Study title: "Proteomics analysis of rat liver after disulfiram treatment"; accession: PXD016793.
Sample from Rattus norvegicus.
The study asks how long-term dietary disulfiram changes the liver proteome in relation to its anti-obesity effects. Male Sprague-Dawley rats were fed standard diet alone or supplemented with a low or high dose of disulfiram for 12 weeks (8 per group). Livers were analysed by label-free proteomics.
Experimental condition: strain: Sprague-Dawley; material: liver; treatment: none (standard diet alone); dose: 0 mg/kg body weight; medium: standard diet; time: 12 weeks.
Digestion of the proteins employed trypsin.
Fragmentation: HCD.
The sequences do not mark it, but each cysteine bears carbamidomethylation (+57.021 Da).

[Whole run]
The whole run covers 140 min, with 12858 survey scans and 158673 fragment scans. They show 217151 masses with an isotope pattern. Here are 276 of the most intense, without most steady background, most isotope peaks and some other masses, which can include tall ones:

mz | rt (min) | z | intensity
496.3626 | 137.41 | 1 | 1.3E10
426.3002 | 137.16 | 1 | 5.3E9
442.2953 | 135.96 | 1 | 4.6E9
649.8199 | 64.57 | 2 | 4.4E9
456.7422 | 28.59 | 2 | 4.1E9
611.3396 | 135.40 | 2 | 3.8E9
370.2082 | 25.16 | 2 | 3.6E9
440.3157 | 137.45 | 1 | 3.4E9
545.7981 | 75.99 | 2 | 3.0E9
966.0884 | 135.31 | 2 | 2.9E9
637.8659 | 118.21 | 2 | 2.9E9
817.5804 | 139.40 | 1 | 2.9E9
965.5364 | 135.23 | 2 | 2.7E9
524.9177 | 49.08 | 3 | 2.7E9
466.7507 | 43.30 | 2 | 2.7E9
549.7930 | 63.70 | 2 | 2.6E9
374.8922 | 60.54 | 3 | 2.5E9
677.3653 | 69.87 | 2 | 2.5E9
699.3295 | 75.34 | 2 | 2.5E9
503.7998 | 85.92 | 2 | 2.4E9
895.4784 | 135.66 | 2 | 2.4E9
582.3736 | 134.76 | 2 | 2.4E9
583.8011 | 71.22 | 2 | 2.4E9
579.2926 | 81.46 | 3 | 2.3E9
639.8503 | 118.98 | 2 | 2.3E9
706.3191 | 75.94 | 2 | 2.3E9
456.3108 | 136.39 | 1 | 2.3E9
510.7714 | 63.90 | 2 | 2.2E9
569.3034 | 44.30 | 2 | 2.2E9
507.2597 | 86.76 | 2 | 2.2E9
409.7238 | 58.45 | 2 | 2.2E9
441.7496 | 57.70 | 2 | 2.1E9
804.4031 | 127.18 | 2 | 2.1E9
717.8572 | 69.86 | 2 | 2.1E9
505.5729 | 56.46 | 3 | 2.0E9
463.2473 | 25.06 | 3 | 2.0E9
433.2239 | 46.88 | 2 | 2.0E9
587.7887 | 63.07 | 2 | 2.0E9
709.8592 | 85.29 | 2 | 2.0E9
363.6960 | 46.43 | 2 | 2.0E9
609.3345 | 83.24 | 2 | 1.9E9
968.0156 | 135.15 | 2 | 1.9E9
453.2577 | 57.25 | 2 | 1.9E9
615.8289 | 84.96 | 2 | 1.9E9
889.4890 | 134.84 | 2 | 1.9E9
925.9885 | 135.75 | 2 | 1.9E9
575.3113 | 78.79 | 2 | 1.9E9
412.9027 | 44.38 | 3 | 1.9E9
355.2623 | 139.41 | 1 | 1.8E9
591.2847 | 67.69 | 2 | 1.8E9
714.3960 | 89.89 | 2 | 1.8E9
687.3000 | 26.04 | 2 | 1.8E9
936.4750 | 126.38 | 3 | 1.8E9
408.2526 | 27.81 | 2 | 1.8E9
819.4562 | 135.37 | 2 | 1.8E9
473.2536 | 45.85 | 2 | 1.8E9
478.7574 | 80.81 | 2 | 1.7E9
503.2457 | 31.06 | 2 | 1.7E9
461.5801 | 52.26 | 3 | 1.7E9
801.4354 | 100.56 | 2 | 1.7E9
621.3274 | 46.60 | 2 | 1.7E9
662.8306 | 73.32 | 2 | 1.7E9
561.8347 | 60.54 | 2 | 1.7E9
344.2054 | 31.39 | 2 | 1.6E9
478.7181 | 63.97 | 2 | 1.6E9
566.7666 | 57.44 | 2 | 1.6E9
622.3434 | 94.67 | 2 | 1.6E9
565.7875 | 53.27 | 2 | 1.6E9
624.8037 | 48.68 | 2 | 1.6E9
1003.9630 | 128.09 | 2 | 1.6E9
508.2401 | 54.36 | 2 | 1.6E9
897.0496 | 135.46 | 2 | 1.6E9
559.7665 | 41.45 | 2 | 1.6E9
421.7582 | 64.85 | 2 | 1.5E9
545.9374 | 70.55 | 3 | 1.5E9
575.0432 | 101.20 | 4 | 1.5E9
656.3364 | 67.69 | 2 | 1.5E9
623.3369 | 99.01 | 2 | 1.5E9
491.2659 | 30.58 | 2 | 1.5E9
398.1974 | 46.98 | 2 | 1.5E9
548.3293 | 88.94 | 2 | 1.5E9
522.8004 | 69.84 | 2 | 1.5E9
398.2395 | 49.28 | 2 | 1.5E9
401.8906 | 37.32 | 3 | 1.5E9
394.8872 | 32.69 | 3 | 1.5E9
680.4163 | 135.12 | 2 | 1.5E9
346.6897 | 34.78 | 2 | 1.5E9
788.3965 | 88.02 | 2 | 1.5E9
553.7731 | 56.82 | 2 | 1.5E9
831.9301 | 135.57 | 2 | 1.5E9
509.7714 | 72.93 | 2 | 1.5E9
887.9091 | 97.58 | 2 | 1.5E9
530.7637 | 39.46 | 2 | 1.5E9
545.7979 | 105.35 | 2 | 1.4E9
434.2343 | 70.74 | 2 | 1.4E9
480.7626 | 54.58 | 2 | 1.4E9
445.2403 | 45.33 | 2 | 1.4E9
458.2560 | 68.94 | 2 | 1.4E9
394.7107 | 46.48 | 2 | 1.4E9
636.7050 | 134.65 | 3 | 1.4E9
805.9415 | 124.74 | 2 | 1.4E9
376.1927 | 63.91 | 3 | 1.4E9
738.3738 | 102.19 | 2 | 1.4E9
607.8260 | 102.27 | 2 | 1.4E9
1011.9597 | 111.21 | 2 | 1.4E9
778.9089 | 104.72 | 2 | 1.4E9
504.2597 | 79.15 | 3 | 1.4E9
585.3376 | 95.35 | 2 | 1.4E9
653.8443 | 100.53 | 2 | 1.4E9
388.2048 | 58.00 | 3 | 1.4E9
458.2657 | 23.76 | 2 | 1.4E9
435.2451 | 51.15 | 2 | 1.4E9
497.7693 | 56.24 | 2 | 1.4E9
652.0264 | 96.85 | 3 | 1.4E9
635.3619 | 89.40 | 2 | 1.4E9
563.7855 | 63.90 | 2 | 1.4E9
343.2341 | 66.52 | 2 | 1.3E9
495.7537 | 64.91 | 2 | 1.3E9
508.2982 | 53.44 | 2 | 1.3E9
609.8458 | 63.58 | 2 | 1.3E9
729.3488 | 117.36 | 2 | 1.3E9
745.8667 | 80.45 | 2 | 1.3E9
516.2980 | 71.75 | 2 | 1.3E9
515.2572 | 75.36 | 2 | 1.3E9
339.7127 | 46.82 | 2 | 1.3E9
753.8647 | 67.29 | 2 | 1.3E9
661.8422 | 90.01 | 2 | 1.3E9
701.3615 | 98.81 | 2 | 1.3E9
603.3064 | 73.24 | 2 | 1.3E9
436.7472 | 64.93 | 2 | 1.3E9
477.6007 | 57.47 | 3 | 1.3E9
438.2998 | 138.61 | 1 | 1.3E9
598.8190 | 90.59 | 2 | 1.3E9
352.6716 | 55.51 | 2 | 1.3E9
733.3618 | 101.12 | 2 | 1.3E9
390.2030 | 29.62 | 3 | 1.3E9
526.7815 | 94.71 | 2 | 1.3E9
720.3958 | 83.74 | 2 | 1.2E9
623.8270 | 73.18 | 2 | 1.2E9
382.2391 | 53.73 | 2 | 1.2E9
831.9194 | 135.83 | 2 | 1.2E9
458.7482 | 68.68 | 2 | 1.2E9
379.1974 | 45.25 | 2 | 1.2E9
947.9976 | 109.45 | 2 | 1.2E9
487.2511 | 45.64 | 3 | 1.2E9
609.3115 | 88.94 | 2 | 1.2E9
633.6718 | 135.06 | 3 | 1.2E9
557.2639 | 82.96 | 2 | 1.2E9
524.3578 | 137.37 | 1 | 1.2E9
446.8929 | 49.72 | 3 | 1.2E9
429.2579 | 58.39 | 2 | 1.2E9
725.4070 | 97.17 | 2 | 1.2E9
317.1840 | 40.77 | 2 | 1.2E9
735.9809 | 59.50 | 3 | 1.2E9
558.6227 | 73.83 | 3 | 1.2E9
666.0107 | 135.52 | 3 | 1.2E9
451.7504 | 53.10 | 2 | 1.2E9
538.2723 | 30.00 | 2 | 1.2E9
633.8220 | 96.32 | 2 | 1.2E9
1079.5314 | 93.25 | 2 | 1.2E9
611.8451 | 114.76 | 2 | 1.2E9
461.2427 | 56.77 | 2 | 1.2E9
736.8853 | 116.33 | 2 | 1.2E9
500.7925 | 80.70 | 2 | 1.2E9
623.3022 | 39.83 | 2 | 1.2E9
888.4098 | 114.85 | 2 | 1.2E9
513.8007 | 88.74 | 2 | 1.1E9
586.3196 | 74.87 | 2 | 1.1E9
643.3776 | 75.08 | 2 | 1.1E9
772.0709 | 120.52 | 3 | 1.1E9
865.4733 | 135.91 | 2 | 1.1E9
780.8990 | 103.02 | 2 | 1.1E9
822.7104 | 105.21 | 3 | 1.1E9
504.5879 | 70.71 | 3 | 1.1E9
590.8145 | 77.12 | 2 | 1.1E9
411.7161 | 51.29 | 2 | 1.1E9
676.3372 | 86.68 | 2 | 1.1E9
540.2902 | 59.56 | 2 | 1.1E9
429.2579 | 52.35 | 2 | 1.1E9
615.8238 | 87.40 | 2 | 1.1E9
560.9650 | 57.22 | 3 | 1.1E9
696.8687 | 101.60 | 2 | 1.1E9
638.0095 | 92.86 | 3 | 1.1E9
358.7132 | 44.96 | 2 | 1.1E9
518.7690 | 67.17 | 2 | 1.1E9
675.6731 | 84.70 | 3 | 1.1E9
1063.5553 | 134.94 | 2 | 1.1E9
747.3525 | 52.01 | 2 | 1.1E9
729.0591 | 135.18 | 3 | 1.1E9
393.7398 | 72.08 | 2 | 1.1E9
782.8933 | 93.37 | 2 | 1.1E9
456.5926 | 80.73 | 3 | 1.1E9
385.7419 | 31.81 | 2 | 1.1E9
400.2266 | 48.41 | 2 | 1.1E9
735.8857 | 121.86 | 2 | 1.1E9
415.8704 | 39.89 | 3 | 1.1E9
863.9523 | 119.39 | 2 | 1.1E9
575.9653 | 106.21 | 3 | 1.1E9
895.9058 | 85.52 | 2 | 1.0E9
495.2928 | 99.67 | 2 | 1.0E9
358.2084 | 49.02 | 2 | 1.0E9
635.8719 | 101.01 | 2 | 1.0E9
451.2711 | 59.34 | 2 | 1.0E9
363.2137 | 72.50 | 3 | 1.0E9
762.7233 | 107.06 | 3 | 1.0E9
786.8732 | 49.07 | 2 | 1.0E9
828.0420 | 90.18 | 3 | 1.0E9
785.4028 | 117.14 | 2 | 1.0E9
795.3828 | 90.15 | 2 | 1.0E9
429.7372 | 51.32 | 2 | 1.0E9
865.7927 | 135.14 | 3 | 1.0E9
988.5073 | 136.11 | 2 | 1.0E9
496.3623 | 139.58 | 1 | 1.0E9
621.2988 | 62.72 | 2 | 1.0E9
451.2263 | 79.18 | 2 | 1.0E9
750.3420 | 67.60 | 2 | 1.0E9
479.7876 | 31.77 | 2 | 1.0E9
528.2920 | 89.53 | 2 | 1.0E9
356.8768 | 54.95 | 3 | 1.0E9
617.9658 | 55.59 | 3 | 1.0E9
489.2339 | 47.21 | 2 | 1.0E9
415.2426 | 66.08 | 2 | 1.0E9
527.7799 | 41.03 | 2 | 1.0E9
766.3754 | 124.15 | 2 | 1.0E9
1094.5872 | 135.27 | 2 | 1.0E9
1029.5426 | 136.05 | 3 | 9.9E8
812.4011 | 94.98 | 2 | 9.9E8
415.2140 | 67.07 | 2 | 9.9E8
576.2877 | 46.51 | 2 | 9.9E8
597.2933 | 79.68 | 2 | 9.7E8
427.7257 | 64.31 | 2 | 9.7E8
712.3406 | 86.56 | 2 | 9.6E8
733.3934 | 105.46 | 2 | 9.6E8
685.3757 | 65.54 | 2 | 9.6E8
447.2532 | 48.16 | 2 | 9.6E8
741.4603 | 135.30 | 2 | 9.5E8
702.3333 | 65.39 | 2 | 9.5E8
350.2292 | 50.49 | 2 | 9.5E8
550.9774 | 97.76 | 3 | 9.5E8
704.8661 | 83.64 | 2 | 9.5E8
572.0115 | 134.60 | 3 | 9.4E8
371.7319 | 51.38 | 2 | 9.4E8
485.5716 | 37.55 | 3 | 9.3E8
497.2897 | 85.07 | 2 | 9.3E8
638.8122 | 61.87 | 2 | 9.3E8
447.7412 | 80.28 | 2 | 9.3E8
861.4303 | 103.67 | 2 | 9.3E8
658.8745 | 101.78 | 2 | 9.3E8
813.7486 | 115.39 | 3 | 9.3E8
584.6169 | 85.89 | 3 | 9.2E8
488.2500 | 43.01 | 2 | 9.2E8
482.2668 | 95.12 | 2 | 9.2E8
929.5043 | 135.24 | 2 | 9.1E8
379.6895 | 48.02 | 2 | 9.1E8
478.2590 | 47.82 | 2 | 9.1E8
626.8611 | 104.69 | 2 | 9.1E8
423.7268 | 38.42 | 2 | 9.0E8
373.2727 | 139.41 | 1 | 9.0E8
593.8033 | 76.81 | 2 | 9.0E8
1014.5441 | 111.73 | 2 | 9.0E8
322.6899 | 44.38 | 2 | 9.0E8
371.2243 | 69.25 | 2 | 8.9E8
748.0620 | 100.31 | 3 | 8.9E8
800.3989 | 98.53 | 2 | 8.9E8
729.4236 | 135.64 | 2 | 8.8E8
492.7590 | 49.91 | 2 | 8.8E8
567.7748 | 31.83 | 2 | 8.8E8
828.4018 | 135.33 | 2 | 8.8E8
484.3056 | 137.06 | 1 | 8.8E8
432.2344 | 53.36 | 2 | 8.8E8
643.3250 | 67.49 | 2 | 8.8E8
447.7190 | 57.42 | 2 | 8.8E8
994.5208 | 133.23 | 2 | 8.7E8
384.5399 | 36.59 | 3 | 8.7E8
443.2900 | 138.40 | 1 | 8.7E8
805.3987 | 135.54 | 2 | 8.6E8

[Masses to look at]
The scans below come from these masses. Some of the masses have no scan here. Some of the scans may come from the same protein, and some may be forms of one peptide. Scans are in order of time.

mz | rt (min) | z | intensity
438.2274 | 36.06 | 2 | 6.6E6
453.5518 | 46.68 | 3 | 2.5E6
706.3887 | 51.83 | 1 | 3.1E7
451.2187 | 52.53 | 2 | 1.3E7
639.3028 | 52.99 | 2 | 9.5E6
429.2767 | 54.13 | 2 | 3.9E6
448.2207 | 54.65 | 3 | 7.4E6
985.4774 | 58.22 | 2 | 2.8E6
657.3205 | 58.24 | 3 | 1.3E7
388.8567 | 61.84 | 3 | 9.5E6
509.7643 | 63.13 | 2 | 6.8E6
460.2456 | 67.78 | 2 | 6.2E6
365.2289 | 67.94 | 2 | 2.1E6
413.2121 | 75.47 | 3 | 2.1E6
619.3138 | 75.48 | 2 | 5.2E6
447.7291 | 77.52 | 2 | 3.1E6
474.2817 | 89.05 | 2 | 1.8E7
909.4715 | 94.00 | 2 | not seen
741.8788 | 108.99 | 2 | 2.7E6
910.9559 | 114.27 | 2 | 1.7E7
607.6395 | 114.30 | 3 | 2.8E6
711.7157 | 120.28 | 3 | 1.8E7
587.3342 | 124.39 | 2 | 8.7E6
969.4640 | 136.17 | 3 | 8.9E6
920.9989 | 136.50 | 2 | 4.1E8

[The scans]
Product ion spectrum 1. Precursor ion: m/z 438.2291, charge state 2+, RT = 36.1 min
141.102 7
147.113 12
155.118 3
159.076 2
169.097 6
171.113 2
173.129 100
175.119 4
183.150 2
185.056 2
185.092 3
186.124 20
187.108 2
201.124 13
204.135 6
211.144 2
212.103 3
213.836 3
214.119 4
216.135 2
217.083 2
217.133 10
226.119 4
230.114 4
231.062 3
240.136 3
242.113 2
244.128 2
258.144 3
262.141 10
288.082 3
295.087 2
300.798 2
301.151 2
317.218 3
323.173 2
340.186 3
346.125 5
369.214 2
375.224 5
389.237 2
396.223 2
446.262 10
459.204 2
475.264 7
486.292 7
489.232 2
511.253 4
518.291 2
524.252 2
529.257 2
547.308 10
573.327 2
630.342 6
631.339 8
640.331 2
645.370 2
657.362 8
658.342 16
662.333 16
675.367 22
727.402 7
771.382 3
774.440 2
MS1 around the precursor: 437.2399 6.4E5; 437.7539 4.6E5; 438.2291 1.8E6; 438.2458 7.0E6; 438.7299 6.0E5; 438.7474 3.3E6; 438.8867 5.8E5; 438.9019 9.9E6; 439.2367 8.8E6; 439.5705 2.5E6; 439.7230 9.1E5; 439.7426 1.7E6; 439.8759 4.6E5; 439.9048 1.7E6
Fragment matches: 147.11: y1, 186.12: a2, 187.11: y2-NH3, 204.14: y2, 214.12: b2, 301.15: b3, 317.22: y3, 446.26: y4, 662.33: y6
ID: NVSEELGK
Posterior probability: 99%
Other contenders: none close
From: RNA helicase (Rig1, A0A8I6GKW7)

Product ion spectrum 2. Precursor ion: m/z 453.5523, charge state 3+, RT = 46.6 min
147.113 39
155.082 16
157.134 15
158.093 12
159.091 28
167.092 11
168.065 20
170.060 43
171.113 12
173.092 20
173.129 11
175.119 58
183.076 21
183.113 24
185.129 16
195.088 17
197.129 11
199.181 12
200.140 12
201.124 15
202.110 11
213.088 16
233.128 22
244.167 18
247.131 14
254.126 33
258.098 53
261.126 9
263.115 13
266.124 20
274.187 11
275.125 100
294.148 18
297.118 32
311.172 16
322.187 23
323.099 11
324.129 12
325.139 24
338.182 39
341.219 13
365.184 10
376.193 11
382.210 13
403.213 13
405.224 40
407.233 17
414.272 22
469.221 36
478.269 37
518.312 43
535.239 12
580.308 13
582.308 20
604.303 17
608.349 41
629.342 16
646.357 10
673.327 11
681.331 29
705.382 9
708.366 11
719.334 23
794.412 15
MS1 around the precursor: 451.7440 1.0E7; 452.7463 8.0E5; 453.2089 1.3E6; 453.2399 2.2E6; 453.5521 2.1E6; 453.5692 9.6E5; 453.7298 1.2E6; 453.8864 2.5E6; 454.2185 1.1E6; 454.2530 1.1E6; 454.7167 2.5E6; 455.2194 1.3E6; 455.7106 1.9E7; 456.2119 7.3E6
Fragment matches: 158.09: y1-NH3, 175.12: y1, 247.13: a2, 275.13: b2, 322.19: y2, 405.22: y3-CH4SO, 469.22: y3, 518.31: y4-CH4SO, 535.24: b4, 582.31: y4
ID: HHPYNQIM[+15.9949]FR
Posterior probability: 99%
Other contenders: none close
From: RNA helicase (Rig1, A0A8I6GKW7)

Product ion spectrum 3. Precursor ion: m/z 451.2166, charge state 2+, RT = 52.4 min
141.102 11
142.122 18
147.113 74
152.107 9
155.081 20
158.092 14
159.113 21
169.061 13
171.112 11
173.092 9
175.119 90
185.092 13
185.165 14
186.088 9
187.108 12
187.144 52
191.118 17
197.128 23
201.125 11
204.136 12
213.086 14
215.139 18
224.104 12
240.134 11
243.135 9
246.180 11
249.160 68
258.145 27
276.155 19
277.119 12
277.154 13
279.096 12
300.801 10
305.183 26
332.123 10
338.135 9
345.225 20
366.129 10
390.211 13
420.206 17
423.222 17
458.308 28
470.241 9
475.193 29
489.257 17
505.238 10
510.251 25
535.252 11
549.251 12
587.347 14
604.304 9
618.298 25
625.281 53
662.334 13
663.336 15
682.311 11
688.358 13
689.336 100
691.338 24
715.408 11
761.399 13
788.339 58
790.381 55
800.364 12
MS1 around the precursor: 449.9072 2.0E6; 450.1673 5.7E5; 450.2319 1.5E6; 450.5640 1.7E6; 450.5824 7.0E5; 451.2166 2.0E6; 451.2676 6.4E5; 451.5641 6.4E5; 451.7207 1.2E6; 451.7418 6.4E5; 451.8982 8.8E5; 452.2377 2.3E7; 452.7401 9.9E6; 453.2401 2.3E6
Fragment matches: 147.11: y1, 249.16: a2, 258.15: y2-H2O, 276.16: y2, 277.15: b2, 366.13: YDS internal, 423.22: y3, 510.25: y4, 625.28: y5, 788.34: y6
ID: IYDSFEK
Posterior probability: 90%
Other contenders: none close
From: RNA helicase (Rig1, A0A8I6GKW7)

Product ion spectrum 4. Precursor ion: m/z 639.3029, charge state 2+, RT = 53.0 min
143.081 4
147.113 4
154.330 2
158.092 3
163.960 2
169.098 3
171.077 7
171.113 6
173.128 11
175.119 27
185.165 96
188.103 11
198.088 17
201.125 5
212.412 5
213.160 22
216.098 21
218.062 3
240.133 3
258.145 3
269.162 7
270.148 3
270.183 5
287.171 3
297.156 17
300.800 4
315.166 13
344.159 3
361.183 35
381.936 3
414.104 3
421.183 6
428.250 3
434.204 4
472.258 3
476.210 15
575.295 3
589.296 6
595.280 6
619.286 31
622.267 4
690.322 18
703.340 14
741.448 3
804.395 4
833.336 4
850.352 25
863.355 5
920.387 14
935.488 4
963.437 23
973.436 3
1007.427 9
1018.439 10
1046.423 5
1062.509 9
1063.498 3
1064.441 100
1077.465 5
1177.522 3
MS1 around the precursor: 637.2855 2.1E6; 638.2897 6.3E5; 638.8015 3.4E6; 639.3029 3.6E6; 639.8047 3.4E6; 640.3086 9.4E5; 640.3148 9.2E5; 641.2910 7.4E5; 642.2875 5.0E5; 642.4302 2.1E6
Fragment matches: 147.11: y1, 188.10: a2, 198.09: b2-H2O, 216.10: b2, 287.17: a3, 297.16: b3-H2O, 315.17: b3, 421.18: y4, 428.25: b4, 619.29: y6, 690.32: y7, 850.35: y8, 963.44: y9, 1062.51: y10
ID: NTVICAPTGCGK
Posterior probability: 99%
Other contenders: none close
From: RNA helicase (Rig1, A0A8I6GKW7)

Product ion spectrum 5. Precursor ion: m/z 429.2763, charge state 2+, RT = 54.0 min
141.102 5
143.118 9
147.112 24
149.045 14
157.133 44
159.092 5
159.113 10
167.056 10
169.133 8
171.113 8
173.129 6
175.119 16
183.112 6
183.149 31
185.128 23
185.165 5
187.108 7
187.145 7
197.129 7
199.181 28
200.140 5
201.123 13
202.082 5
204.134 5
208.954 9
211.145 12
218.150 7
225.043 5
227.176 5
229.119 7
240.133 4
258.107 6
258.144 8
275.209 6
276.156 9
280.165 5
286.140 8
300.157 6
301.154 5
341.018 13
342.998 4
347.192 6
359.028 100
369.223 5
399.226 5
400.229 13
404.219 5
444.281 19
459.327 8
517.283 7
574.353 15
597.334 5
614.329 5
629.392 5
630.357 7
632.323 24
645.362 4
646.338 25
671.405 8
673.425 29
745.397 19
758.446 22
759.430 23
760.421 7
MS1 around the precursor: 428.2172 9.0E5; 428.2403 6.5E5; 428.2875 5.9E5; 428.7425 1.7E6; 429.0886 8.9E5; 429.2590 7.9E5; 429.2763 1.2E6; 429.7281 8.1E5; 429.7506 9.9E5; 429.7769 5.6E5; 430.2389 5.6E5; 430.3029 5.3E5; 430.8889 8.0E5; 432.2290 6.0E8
Fragment matches: 147.11: y1, 157.13: a2, 185.13: b2, 275.21: y2, 399.23: b4, 459.33: y4, 574.35: y5, 673.43: y6
ID: ALVDALKK
Posterior probability: 95%
Other contenders: none close
From: RNA helicase (Rig1, A0A8I6GKW7)

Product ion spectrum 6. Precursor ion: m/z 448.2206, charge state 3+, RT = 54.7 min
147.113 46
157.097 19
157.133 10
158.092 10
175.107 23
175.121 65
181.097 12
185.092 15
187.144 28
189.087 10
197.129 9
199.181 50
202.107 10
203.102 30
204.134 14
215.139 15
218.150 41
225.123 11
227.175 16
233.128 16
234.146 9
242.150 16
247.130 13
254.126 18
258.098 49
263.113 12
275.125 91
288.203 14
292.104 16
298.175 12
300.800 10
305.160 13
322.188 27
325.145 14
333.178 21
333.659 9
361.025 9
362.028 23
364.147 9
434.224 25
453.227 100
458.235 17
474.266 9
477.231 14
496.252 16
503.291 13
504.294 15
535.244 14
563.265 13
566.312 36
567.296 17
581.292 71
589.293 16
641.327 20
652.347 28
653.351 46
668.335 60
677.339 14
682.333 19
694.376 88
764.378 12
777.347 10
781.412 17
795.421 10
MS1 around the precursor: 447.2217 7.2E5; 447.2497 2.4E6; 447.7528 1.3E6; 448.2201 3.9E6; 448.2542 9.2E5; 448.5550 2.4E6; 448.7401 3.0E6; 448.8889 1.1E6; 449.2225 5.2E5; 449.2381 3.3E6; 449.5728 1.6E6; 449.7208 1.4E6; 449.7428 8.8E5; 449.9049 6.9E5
Relative to scan 2, this peptide measures about 16.00 Da lighter. The peaks in common include that scan's b2, b4, y1 and y2. Moved by the same mass: scan 2's y3 to 453.23, y4 to 566.31.
Fragment matches: 158.09: y1-NH3, 175.12: y1, 247.13: a2, 275.13: b2, 305.16: y2-NH3, 322.19: y2, 325.15: b5++, 453.23: y3, 535.24: b4, 566.31: y4, 677.34: y5-NH3, 694.38: y5, 777.35: b6
ID: HHPYNQIMFR
Posterior probability: 99%
Other contenders: none close
From: RNA helicase (Rig1, A0A8I6GKW7)
Likely also present: TTIFTDAK/2 at m/z 448.74, with 147.11: y1, 203.10: b2, 218.15: y2, 333.18: y3, 434.22: y4, 581.29: y5, 795.42: y7

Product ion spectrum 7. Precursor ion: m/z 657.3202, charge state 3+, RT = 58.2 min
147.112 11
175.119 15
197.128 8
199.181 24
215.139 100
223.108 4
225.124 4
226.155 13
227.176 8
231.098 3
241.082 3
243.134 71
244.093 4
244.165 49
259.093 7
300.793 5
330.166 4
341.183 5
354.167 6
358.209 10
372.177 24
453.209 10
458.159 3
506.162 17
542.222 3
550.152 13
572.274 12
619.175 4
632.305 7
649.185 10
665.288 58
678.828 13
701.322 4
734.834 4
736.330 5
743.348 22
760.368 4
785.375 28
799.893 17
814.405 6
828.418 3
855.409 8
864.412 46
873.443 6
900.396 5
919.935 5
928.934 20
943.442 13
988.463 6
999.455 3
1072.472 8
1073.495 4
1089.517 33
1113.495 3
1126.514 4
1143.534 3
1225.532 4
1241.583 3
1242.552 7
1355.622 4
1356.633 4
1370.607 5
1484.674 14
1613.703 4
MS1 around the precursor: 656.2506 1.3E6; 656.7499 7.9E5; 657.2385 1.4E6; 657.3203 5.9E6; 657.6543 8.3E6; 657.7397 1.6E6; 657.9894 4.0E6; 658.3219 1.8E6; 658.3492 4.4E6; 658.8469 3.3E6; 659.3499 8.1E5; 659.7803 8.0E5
Fragment matches: 147.11: y1, 215.14: a2, 225.12: b2-H2O, 226.16: y2-H2O, 231.10: EE-CO internal, 241.08: EE-H2O internal, 243.13: b2, 244.09: EN internal, 244.17: y2, 259.09: EE internal, 341.18: y3-NH3, 354.17: b3-H2O, 358.21: y3, 372.18: b3, 542.22: PSNEN internal, 572.27: y10++, 678.83: y12++, 734.83: y13-NH3++, 743.35: y13++, 785.38: y7, 799.89: y14++, 855.41: y15-H2O++, 864.41: y15++, 900.40: y8, 919.94: y16-H2O++, 928.93: y16++, 1126.51: y10-NH3, 1143.53: y10, 1356.63: y12
ID: LEELENVSRDPSNENPK
Posterior probability: 99%
Other contenders: none close
From: RNA helicase (Rig1, A0A8I6GKW7)

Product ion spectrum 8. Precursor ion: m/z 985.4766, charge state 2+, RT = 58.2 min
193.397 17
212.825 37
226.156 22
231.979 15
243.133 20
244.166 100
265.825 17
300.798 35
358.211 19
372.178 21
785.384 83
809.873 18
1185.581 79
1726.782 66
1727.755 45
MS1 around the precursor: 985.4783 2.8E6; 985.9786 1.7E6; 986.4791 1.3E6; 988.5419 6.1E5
Same neutral mass as scan 7, at another charge and at about the same time. Shared peaks include that scan's b2, b3, y2, y3 and y7.
Fragment matches: 226.16: y2-H2O, 243.13: b2, 244.17: y2, 358.21: y3, 372.18: b3, 785.38: y7, 1185.58: b10, 1726.78: b15
ID: LEELENVSRDPSNENPK
Posterior probability: 90%
Other contenders: none close
From: RNA helicase (Rig1, A0A8I6GKW7)

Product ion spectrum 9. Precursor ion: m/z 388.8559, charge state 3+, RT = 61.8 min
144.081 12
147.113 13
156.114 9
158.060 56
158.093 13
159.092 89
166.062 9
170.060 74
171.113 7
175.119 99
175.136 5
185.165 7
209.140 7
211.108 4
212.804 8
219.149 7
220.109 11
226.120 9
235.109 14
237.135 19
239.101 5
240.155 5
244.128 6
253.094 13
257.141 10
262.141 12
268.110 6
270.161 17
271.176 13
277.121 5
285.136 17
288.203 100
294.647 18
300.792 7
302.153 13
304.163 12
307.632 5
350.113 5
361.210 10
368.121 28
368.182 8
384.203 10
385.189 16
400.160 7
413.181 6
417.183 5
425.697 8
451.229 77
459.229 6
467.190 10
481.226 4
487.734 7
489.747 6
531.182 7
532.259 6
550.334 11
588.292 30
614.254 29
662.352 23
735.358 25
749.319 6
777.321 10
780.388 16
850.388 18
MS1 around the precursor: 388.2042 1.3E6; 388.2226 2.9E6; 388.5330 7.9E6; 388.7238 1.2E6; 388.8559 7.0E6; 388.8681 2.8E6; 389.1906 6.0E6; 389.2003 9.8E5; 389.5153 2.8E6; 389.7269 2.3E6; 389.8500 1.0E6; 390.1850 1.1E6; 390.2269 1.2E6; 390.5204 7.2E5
Fragment matches: 158.09: b2++, 159.09: imm W, 175.12: y1, 226.12: y3++, 294.65: y4++, 304.16: y2, 368.18: y5++, 400.16: DFH internal, 413.18: b3-NH3, 417.18: y6-NH3++, 425.70: y6++, 451.23: y3, 481.23: y7-NH3++, 489.75: y7++, 588.29: y4, 735.36: y5, 850.39: y6
ID: WKDFHFER
Posterior probability: 90%
Other contenders: none close
From: RNA helicase (Rig1, A0A8I6GKW7)

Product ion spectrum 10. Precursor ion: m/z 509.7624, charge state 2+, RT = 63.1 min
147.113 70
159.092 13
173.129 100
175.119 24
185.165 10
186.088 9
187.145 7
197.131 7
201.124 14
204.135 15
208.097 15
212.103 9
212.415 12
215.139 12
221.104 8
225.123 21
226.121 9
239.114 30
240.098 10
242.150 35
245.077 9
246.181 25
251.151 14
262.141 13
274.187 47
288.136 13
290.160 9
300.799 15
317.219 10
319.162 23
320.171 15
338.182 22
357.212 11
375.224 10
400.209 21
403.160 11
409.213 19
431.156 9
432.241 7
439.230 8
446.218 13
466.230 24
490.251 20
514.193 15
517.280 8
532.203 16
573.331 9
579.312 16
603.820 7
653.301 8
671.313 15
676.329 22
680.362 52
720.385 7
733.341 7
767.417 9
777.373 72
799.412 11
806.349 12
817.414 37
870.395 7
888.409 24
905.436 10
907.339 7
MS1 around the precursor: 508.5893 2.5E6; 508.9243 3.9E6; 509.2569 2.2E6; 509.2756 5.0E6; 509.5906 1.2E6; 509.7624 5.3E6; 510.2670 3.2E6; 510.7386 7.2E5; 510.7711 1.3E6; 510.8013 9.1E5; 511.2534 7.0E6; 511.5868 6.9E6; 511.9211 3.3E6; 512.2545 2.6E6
Fragment matches: 147.11: y1, 159.09: imm W, 225.12: b2-NH3, 242.15: b2, 246.18: y2, 357.21: y3-H2O, 375.22: y3, 403.16: TWD internal, 431.16: WDE internal, 490.25: y4, 532.20: TWDE internal, 676.33: y5, 777.37: y6, 888.41: y7-NH3, 905.44: y7
ID: LQTWDEVK
Posterior probability: 99%
Other contenders: none close
From: RNA helicase (Rig1, A0A8I6GKW7)
Likely also present: SIHTLFGDK/2 at m/z 509.27, with 201.12: b2, 262.14: y2, 319.16: y3, 338.18: b3, 439.23: b4, 466.23: y4, 579.31: y5, 680.36: y6, 817.41: y7

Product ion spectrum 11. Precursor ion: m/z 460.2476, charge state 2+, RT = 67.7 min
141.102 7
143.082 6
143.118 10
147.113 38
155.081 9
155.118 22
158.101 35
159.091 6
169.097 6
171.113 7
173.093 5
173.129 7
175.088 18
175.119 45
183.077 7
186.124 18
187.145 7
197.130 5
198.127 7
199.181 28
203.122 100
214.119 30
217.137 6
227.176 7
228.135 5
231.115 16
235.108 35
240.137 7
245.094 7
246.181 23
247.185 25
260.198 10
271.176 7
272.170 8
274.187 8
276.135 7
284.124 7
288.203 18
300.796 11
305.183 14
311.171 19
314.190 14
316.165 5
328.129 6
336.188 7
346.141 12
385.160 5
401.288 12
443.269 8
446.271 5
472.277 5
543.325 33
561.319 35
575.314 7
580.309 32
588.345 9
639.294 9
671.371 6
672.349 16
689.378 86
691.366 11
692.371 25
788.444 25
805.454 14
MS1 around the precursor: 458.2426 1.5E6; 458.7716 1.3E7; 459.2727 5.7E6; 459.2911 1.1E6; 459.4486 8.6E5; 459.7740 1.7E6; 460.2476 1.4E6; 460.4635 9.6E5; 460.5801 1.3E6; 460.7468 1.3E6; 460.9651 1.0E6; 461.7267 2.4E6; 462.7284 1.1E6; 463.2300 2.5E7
Fragment matches: 175.12: y1, 203.12: a2, 231.12: b2, 271.18: y2-NH3, 288.20: y2, 401.29: y3, 561.32: y4, 672.35: y5-NH3, 689.38: y5, 788.44: y6
ID: MVQCLLR
Posterior probability: 99%
Other contenders: none close
From: RNA helicase (Rig1, A0A8I6GKW7)

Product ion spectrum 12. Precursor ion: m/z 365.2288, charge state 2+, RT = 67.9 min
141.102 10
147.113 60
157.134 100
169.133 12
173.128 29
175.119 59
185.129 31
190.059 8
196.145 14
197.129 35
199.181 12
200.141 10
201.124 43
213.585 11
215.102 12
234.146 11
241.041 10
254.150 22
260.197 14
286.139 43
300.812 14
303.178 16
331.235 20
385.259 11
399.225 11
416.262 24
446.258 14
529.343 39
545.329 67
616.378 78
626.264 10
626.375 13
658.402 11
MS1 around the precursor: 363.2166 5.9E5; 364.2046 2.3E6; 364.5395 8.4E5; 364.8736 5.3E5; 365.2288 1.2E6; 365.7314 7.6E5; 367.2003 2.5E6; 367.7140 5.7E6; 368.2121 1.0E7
Compared with scan 5, this peptide measures about 128.10 Da lighter. Shared peaks include that scan's b2, b4 and y1. Shifted by that mass: scan 5's y4 to 331.24 (y3 here), y5 to 446.26 (y4 here), y6 to 545.33 (y5 here).
Fragment matches: 147.11: y1, 157.13: a2, 185.13: b2, 260.20: y2, 286.14: VDA internal, 331.24: y3, 399.23: b4, 446.26: y4, 545.33: y5
ID: ALVDALK
Posterior probability: 98%
Other contenders: none close
From: RNA helicase (Rig1, A0A8I6GKW7)

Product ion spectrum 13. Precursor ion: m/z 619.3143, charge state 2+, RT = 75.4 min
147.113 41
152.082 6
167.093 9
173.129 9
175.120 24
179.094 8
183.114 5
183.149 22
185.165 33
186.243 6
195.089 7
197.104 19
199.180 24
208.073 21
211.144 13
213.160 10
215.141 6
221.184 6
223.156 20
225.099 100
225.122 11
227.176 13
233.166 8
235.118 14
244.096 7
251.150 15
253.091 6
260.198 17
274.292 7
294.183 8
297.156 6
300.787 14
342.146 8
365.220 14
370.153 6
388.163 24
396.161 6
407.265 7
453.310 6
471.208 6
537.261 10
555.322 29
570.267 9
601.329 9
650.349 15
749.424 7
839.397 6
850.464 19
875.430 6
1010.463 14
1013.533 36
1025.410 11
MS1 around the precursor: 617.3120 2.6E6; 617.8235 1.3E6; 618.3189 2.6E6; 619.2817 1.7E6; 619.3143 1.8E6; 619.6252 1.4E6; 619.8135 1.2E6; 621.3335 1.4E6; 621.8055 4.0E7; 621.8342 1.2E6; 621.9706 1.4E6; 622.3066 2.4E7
Fragment matches: 147.11: y1, 185.17: VL-CO internal, 197.10: a2, 213.16: VL internal, 225.10: b2, 294.18: y2, 365.22: y3, 370.15: b3-H2O, 388.16: b3, 537.26: y5, 570.27: b5-H2O, 650.35: y6, 749.42: y7, 850.46: y8, 1013.53: y9
ID: SHYTVLGDAFK
Posterior probability: 99%
Other contenders: none close
From: RNA helicase (Rig1, A0A8I6GKW7)

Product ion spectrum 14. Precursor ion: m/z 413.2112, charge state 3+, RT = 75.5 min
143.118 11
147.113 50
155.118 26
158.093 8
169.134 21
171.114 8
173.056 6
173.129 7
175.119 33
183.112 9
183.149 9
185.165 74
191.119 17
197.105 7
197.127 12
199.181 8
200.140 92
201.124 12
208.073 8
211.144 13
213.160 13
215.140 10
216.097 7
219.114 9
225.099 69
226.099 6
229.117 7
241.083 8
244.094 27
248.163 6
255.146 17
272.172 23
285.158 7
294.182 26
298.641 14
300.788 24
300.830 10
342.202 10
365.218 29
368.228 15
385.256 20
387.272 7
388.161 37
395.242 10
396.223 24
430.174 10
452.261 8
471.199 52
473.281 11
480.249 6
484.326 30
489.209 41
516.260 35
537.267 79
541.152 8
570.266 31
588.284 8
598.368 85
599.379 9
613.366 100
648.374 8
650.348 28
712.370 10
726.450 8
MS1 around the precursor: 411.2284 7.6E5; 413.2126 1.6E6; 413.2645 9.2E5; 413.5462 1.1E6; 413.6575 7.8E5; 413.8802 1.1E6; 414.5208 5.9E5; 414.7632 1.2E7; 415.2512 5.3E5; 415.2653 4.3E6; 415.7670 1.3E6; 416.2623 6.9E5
The same neutral mass as scan 13, at another charge and at about the same time. The peaks in common include that scan's b2, b3, y1, y2, y3, y5 and y6.
Fragment matches: 147.11: y1, 183.11: y3++, 197.11: a2, 225.10: b2, 244.09: GDA internal, 294.18: y2, 365.22: y3, 388.16: b3, 471.20: b4-H2O, 480.25: y4, 489.21: b4, 537.27: y5, 570.27: b5-H2O, 588.28: b5, 650.35: y6
ID: SHYTVLGDAFK
Posterior probability: 99%
Other contenders: none close
From: RNA helicase (Rig1, A0A8I6GKW7)
Likely also present: VIEVLPR/2 at m/z 413.26, with 175.12: y1, 213.16: b2, 272.17: y2, 342.20: b3, 385.26: y3, 484.33: y4, 613.37: y5, 726.45: y6

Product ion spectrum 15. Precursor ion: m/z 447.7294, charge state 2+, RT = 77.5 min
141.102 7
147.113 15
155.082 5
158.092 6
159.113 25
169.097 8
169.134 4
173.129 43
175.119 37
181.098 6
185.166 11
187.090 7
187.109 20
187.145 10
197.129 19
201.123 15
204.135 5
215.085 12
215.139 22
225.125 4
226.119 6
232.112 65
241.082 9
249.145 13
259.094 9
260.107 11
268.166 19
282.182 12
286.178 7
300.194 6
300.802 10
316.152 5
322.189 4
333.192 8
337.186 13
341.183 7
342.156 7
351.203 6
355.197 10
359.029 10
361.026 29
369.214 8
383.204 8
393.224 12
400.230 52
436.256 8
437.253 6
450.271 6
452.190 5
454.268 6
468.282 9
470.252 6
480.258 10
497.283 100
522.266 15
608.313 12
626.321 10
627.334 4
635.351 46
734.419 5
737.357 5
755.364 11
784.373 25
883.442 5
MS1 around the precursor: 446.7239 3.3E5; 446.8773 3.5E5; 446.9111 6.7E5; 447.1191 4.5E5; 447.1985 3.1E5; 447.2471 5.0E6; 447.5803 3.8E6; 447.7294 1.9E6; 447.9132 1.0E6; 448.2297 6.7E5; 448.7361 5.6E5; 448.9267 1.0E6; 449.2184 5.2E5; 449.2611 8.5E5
Fragment matches: 158.09: y1-NH3, 175.12: y1, 232.11: a2, 260.11: b2, 322.19: y2, 393.22: y3, 522.27: y4, 635.35: y5, 734.42: y6
ID: CVLEAFR
Posterior probability: 99%
Other contenders: none close
From: RNA helicase (Rig1, A0A8I6GKW7)
Likely also present: VSVISVEEPPQR/3 at m/z 447.25, with 187.11: b2, 286.18: b3, 400.23: y3, 497.28: y4, 626.32: y5, 755.36: y6

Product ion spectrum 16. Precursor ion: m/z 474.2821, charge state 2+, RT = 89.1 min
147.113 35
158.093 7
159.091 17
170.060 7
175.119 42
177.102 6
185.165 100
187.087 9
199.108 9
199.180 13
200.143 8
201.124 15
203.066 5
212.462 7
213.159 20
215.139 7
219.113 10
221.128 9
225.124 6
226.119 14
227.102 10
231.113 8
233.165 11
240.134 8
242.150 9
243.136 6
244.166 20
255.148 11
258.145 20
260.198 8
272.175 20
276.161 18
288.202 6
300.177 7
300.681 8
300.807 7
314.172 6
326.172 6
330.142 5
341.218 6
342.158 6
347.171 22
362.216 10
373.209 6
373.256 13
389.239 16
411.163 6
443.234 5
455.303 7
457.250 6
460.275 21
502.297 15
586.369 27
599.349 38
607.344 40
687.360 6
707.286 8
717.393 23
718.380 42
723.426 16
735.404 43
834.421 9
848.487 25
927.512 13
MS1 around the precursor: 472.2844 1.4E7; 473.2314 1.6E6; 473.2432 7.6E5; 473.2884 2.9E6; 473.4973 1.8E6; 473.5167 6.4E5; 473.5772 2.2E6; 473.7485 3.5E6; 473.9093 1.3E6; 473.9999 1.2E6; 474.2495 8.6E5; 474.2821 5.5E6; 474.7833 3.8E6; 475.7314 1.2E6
Fragment matches: 147.11: y1, 185.17: a2, 213.16: b2, 215.14: LE-CO internal, 219.11: FA internal, 225.12: LE-H2O internal, 242.15: LQ internal, 243.14: LE internal, 258.15: y2-H2O, 314.17: ALE internal, 341.22: b3, 347.17: QFA internal, 389.24: y3, 460.28: y4, 607.34: y5, 717.39: y6-H2O, 718.38: y6-NH3, 735.40: y6, 848.49: y7
ID: VLQFALEK
Posterior probability: 99%
Other contenders: none close
From: RNA helicase (Rig1, A0A8I6GKW7)

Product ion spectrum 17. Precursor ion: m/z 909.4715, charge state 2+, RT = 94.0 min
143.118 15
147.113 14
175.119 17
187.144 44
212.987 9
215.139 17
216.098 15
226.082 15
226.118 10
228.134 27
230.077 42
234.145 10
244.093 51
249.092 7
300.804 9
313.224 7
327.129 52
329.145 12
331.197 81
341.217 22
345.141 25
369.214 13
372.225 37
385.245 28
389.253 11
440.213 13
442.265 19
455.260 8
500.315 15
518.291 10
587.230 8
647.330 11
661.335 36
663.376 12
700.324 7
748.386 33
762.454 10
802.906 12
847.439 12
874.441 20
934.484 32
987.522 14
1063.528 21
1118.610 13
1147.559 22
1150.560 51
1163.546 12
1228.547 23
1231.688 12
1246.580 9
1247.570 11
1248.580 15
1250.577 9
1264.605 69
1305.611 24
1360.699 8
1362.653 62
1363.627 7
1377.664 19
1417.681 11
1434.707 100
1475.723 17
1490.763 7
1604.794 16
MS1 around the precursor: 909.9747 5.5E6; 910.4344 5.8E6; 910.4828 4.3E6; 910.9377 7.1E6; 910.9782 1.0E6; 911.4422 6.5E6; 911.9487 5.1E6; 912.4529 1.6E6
Fragment matches: 147.11: y1, 230.08: b2, 329.15: b3, 372.23: y3, 500.32: y4, 587.23: b5, 663.38: y5, 700.32: b6, 762.45: y6, 1118.61: y9, 1231.69: y10
ID: DNVEELEQVVYKPQK
Posterior probability: 90%
Other contenders: none close
From: RNA helicase (Rig1, A0A8I6GKW7)
Likely also present: NETLGGTCLNVGCIPSK/2 at m/z 910.44, with 234.15: y2, 244.09: b2, 331.20: y3, 345.14: b3, 661.34: y6, 874.44: y8, 987.52: y9, 1147.56: y10, 1362.65: y13, 1475.72: y14

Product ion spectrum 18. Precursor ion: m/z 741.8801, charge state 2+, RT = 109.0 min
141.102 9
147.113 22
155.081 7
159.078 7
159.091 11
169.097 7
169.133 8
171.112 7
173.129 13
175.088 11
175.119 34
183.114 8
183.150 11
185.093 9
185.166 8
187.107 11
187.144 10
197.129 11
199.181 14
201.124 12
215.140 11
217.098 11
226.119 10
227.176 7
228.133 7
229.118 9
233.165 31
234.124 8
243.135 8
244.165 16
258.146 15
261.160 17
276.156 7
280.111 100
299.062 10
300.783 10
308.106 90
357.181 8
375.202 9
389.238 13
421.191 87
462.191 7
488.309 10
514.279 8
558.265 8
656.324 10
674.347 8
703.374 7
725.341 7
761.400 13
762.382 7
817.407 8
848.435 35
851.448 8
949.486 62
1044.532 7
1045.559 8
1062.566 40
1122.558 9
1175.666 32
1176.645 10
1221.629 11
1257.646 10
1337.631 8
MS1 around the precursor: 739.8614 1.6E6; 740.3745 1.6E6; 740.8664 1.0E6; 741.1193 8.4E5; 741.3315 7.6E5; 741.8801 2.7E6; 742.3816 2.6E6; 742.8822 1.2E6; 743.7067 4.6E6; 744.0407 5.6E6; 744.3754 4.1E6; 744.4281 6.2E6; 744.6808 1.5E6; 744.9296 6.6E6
Fragment matches: 147.11: y1, 159.08: SA internal, 187.14: LT-CO internal, 197.13: LT-H2O internal, 199.18: LL-CO internal, 215.14: LT internal, 227.18: LL internal, 233.17: FL-CO internal, 243.14: IE internal, 258.15: y2-H2O, 261.16: FL internal, 276.16: y2, 280.11: a2, 308.11: b2, 389.24: y3, 421.19: b3, 488.31: y4, 761.40: y7, 848.44: y8, 949.49: y9, 1062.57: y10, 1175.67: y11
ID: CFLLTSSADVIEK
Posterior probability: 99%
Other contenders: none close
From: RNA helicase (Rig1, A0A8I6GKW7)

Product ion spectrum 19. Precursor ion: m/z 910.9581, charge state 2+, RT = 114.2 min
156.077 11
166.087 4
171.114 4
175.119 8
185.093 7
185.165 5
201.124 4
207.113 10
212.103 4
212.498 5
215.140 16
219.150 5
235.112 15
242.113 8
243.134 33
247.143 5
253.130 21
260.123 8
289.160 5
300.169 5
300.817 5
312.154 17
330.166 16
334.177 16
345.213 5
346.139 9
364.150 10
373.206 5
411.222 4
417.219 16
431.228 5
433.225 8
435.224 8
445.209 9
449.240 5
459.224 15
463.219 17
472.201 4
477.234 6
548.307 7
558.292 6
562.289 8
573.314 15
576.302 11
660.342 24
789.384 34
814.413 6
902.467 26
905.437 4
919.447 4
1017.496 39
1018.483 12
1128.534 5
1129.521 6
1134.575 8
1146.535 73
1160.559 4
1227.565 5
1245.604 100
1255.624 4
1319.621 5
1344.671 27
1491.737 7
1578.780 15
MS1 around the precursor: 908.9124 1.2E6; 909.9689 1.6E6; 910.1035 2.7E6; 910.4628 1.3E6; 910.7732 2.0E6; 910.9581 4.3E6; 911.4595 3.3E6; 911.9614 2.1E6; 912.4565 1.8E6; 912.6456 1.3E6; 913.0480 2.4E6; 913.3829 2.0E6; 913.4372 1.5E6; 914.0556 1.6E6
Fragment matches: 175.12: y1, 215.14: a2, 219.15: FV-CO internal, 243.13: b2, 247.14: FV internal, 289.16: y2, 312.15: b3-H2O, 330.17: b3, 334.18: SFV internal, 346.14: ESF-H2O internal, 364.15: ESF internal, 417.22: y3, 449.24: a4, 459.22: b4-H2O, 463.22: ESFV internal, 477.23: b4, 548.31: a5, 558.29: b5-H2O, 573.31: y5, 576.30: b5, 660.34: y6, 789.38: y7, 902.47: y8, 919.45: b8, 1017.50: y9, 1128.53: y10-H2O, 1129.52: y10-NH3, 1146.54: y10, 1245.60: y11, 1344.67: y12, 1491.74: y13, 1578.78: y14
ID: IESFVVEDIESGVQNR
Posterior probability: 99%
Other contenders: none close
From: RNA helicase (Rig1, A0A8I6GKW7)

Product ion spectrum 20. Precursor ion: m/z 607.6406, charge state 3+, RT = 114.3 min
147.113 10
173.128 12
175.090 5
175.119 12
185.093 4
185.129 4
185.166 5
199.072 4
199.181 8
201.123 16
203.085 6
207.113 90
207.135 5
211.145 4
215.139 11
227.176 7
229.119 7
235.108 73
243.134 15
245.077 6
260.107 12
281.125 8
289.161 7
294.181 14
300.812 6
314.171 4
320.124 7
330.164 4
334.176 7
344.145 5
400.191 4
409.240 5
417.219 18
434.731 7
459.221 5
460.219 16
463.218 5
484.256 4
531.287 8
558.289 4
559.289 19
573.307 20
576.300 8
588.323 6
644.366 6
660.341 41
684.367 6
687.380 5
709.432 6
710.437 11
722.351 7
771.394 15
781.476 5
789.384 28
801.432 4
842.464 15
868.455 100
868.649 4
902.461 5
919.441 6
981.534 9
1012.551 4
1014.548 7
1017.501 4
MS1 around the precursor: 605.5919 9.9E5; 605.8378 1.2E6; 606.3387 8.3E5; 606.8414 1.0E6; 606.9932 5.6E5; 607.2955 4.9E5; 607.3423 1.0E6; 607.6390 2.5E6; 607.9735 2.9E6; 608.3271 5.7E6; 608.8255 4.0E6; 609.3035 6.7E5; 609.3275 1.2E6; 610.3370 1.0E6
The same neutral mass as scan 19, at another charge and at about the same time. The peaks in common include that scan's y1, y2, y3, y5, y6, y7, y8 and y9.
Fragment matches: 175.12: y1, 215.14: a2, 243.13: b2, 289.16: y2, 330.16: b3, 334.18: SFV internal, 344.15: VED internal, 400.19: y3-NH3, 417.22: y3, 459.22: b4-H2O, 463.22: ESFV internal, 558.29: b5-H2O, 573.31: y5, 576.30: b5, 660.34: y6, 789.38: y7, 902.46: y8, 919.44: b8, 1017.50: y9
ID: IESFVVEDIESGVQNR
Posterior probability: 99%
Other contenders: none close
From: RNA helicase (Rig1, A0A8I6GKW7)

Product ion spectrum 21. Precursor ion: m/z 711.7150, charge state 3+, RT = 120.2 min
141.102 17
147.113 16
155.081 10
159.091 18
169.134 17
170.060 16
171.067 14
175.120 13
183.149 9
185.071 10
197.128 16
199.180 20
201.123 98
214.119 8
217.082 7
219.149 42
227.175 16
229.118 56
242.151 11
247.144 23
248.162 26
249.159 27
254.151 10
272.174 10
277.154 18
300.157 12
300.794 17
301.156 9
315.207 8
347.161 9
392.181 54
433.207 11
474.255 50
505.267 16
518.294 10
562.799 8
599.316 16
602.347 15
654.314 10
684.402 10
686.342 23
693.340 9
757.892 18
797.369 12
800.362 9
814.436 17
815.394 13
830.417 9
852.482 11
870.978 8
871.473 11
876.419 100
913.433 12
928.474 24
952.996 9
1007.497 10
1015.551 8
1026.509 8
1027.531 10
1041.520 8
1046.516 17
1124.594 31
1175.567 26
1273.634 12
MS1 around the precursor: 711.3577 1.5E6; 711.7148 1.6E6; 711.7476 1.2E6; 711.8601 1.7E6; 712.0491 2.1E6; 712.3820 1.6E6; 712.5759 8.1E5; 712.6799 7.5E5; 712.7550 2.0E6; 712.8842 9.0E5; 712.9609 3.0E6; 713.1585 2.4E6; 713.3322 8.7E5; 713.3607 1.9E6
Fragment matches: 147.11: y1, 201.12: a2, 229.12: b2, 248.16: y2, 392.18: b3, 474.26: y4, 505.27: b4, 602.35: y5, 757.89: y12++, 814.44: y13++, 852.48: y7, 870.98: y14++, 871.47: y14++ isotope, 1015.55: y8, 1273.63: y10
ID: DLYLILQEEYHLKPETK at M+1
Posterior probability: 99%
Other contenders: none close
From: RNA helicase (Rig1, A0A8I6GKW7)

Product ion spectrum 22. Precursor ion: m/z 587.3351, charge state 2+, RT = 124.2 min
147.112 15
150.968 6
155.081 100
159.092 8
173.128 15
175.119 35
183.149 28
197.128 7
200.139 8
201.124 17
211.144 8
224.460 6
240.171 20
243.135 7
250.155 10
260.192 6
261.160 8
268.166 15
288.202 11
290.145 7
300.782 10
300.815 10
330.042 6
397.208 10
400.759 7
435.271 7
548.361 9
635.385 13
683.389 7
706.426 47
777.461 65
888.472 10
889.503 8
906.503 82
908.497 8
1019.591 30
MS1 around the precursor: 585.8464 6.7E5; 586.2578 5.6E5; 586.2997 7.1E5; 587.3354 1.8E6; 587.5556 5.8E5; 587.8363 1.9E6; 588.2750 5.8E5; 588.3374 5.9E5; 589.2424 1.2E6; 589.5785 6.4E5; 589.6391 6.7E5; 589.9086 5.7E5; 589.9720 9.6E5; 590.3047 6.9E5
Fragment matches: 155.08: b2, 173.13: SL-CO internal, 175.12: y1, 183.15: PI-CO internal, 201.12: SL internal, 211.14: PI internal, 240.17: a3, 243.14: IE internal, 250.16: b3-H2O, 261.16: LF internal, 268.17: b3, 288.20: y2, 397.21: b4, 435.27: y3, 548.36: y4, 635.39: y5, 706.43: y6, 777.46: y7, 906.50: y8, 1019.59: y9
ID: GPIEAASLFLR
Posterior probability: 99%
Other contenders: none close
From: RNA helicase (Rig1, A0A8I6GKW7)

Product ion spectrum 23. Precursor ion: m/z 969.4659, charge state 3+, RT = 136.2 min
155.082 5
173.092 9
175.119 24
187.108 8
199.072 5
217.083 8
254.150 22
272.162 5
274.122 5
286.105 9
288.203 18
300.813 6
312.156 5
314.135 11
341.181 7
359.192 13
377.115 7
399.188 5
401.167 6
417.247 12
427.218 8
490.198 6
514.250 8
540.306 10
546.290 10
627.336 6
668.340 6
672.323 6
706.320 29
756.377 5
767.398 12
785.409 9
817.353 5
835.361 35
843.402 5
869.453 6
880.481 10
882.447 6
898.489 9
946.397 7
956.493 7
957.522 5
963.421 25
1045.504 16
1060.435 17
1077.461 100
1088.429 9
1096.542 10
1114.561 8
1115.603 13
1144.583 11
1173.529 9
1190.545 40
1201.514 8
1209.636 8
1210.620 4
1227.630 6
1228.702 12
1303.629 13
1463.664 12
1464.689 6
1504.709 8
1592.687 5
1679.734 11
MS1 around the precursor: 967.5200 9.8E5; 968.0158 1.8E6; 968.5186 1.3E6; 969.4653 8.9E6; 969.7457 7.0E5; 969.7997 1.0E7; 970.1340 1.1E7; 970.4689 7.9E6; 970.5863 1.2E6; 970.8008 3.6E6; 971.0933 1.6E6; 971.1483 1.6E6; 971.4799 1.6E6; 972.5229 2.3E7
Fragment matches: 155.08: b2-H2O, 173.09: b2, 175.12: y1, 187.11: VS internal, 199.07: TD-H2O internal, 217.08: TD internal, 254.15: b3-H2O, 272.16: b3, 274.12: CL internal, 288.20: y2, 314.14: PTD internal, 341.18: b4-H2O, 359.19: b4, 377.12: SEC internal, 401.17: SPTD internal, 417.25: y3, 427.22: PTDI internal, 490.20: ISEC internal, 540.31: PTDIL internal, 546.29: y4, 627.34: PTDILS internal, 672.32: b7, 706.32: y5, 767.40: b8-H2O, 785.41: b8, 817.35: y6-H2O, 835.36: y6, 880.48: b9-H2O, 898.49: b9, 946.40: y7-NH3, 963.42: y7, 1060.44: y8-NH3, 1077.46: y8, 1096.54: b11-H2O, 1114.56: b11, 1173.53: y9-NH3, 1190.55: y9, 1209.64: b12-H2O, 1303.63: y10, 1463.66: y11, 1592.69: y12, 1679.73: y13
ID: ATVSPTDILSEISECLINQECEEIR
Posterior probability: 99%
Other contenders: none close
From: RNA helicase (Rig1, A0A8I6GKW7)

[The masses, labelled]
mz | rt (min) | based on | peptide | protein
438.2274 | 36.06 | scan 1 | NVSEELGK | Rig1
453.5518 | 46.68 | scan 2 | HHPYNQIM[+15.9949]FR | Rig1
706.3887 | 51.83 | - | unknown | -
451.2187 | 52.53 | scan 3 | IYDSFEK | Rig1
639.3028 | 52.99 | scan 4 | NTVICAPTGCGK | Rig1
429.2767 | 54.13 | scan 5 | ALVDALKK | Rig1
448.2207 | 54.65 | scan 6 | HHPYNQIMFR | Rig1
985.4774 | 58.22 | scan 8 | LEELENVSRDPSNENPK | Rig1
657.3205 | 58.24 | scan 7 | LEELENVSRDPSNENPK | Rig1
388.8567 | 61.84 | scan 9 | WKDFHFER | Rig1
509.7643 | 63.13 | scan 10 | LQTWDEVK | Rig1
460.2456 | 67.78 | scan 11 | MVQCLLR | Rig1
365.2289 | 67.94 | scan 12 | ALVDALK | Rig1
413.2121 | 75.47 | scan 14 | SHYTVLGDAFK | Rig1
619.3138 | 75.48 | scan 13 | SHYTVLGDAFK | Rig1
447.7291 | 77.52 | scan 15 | CVLEAFR | Rig1
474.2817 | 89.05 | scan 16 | VLQFALEK | Rig1
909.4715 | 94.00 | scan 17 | DNVEELEQVVYKPQK | Rig1
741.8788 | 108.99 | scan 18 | CFLLTSSADVIEK | Rig1
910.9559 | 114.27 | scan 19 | IESFVVEDIESGVQNR | Rig1
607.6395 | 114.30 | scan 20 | IESFVVEDIESGVQNR | Rig1
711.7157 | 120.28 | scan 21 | DLYLILQEEYHLKPETK at M+1 | Rig1
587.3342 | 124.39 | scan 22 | GPIEAASLFLR | Rig1
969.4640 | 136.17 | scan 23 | ATVSPTDILSEISECLINQECEEIR | Rig1
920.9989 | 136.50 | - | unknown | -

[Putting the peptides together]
- Scans 1, 2, 3, 4, 5, 6, 7, 8, 9, 10, 11, 12, 13, 14, 15, 16, 17, 18, 19, 20, 21, 22 and 23: 19 peptides of RNA helicase (Rig1, A0A8I6GKW7). These scans cover residues 49-59, 116-140, 155-161, 170-177, 260-271, 381-390, 445-459, 489-496, 595-611, 614-630, 639-646, 681-687, 739-751, 769-776, 830-840, 853-859, 890-905 and 909-916 of its 926 residues.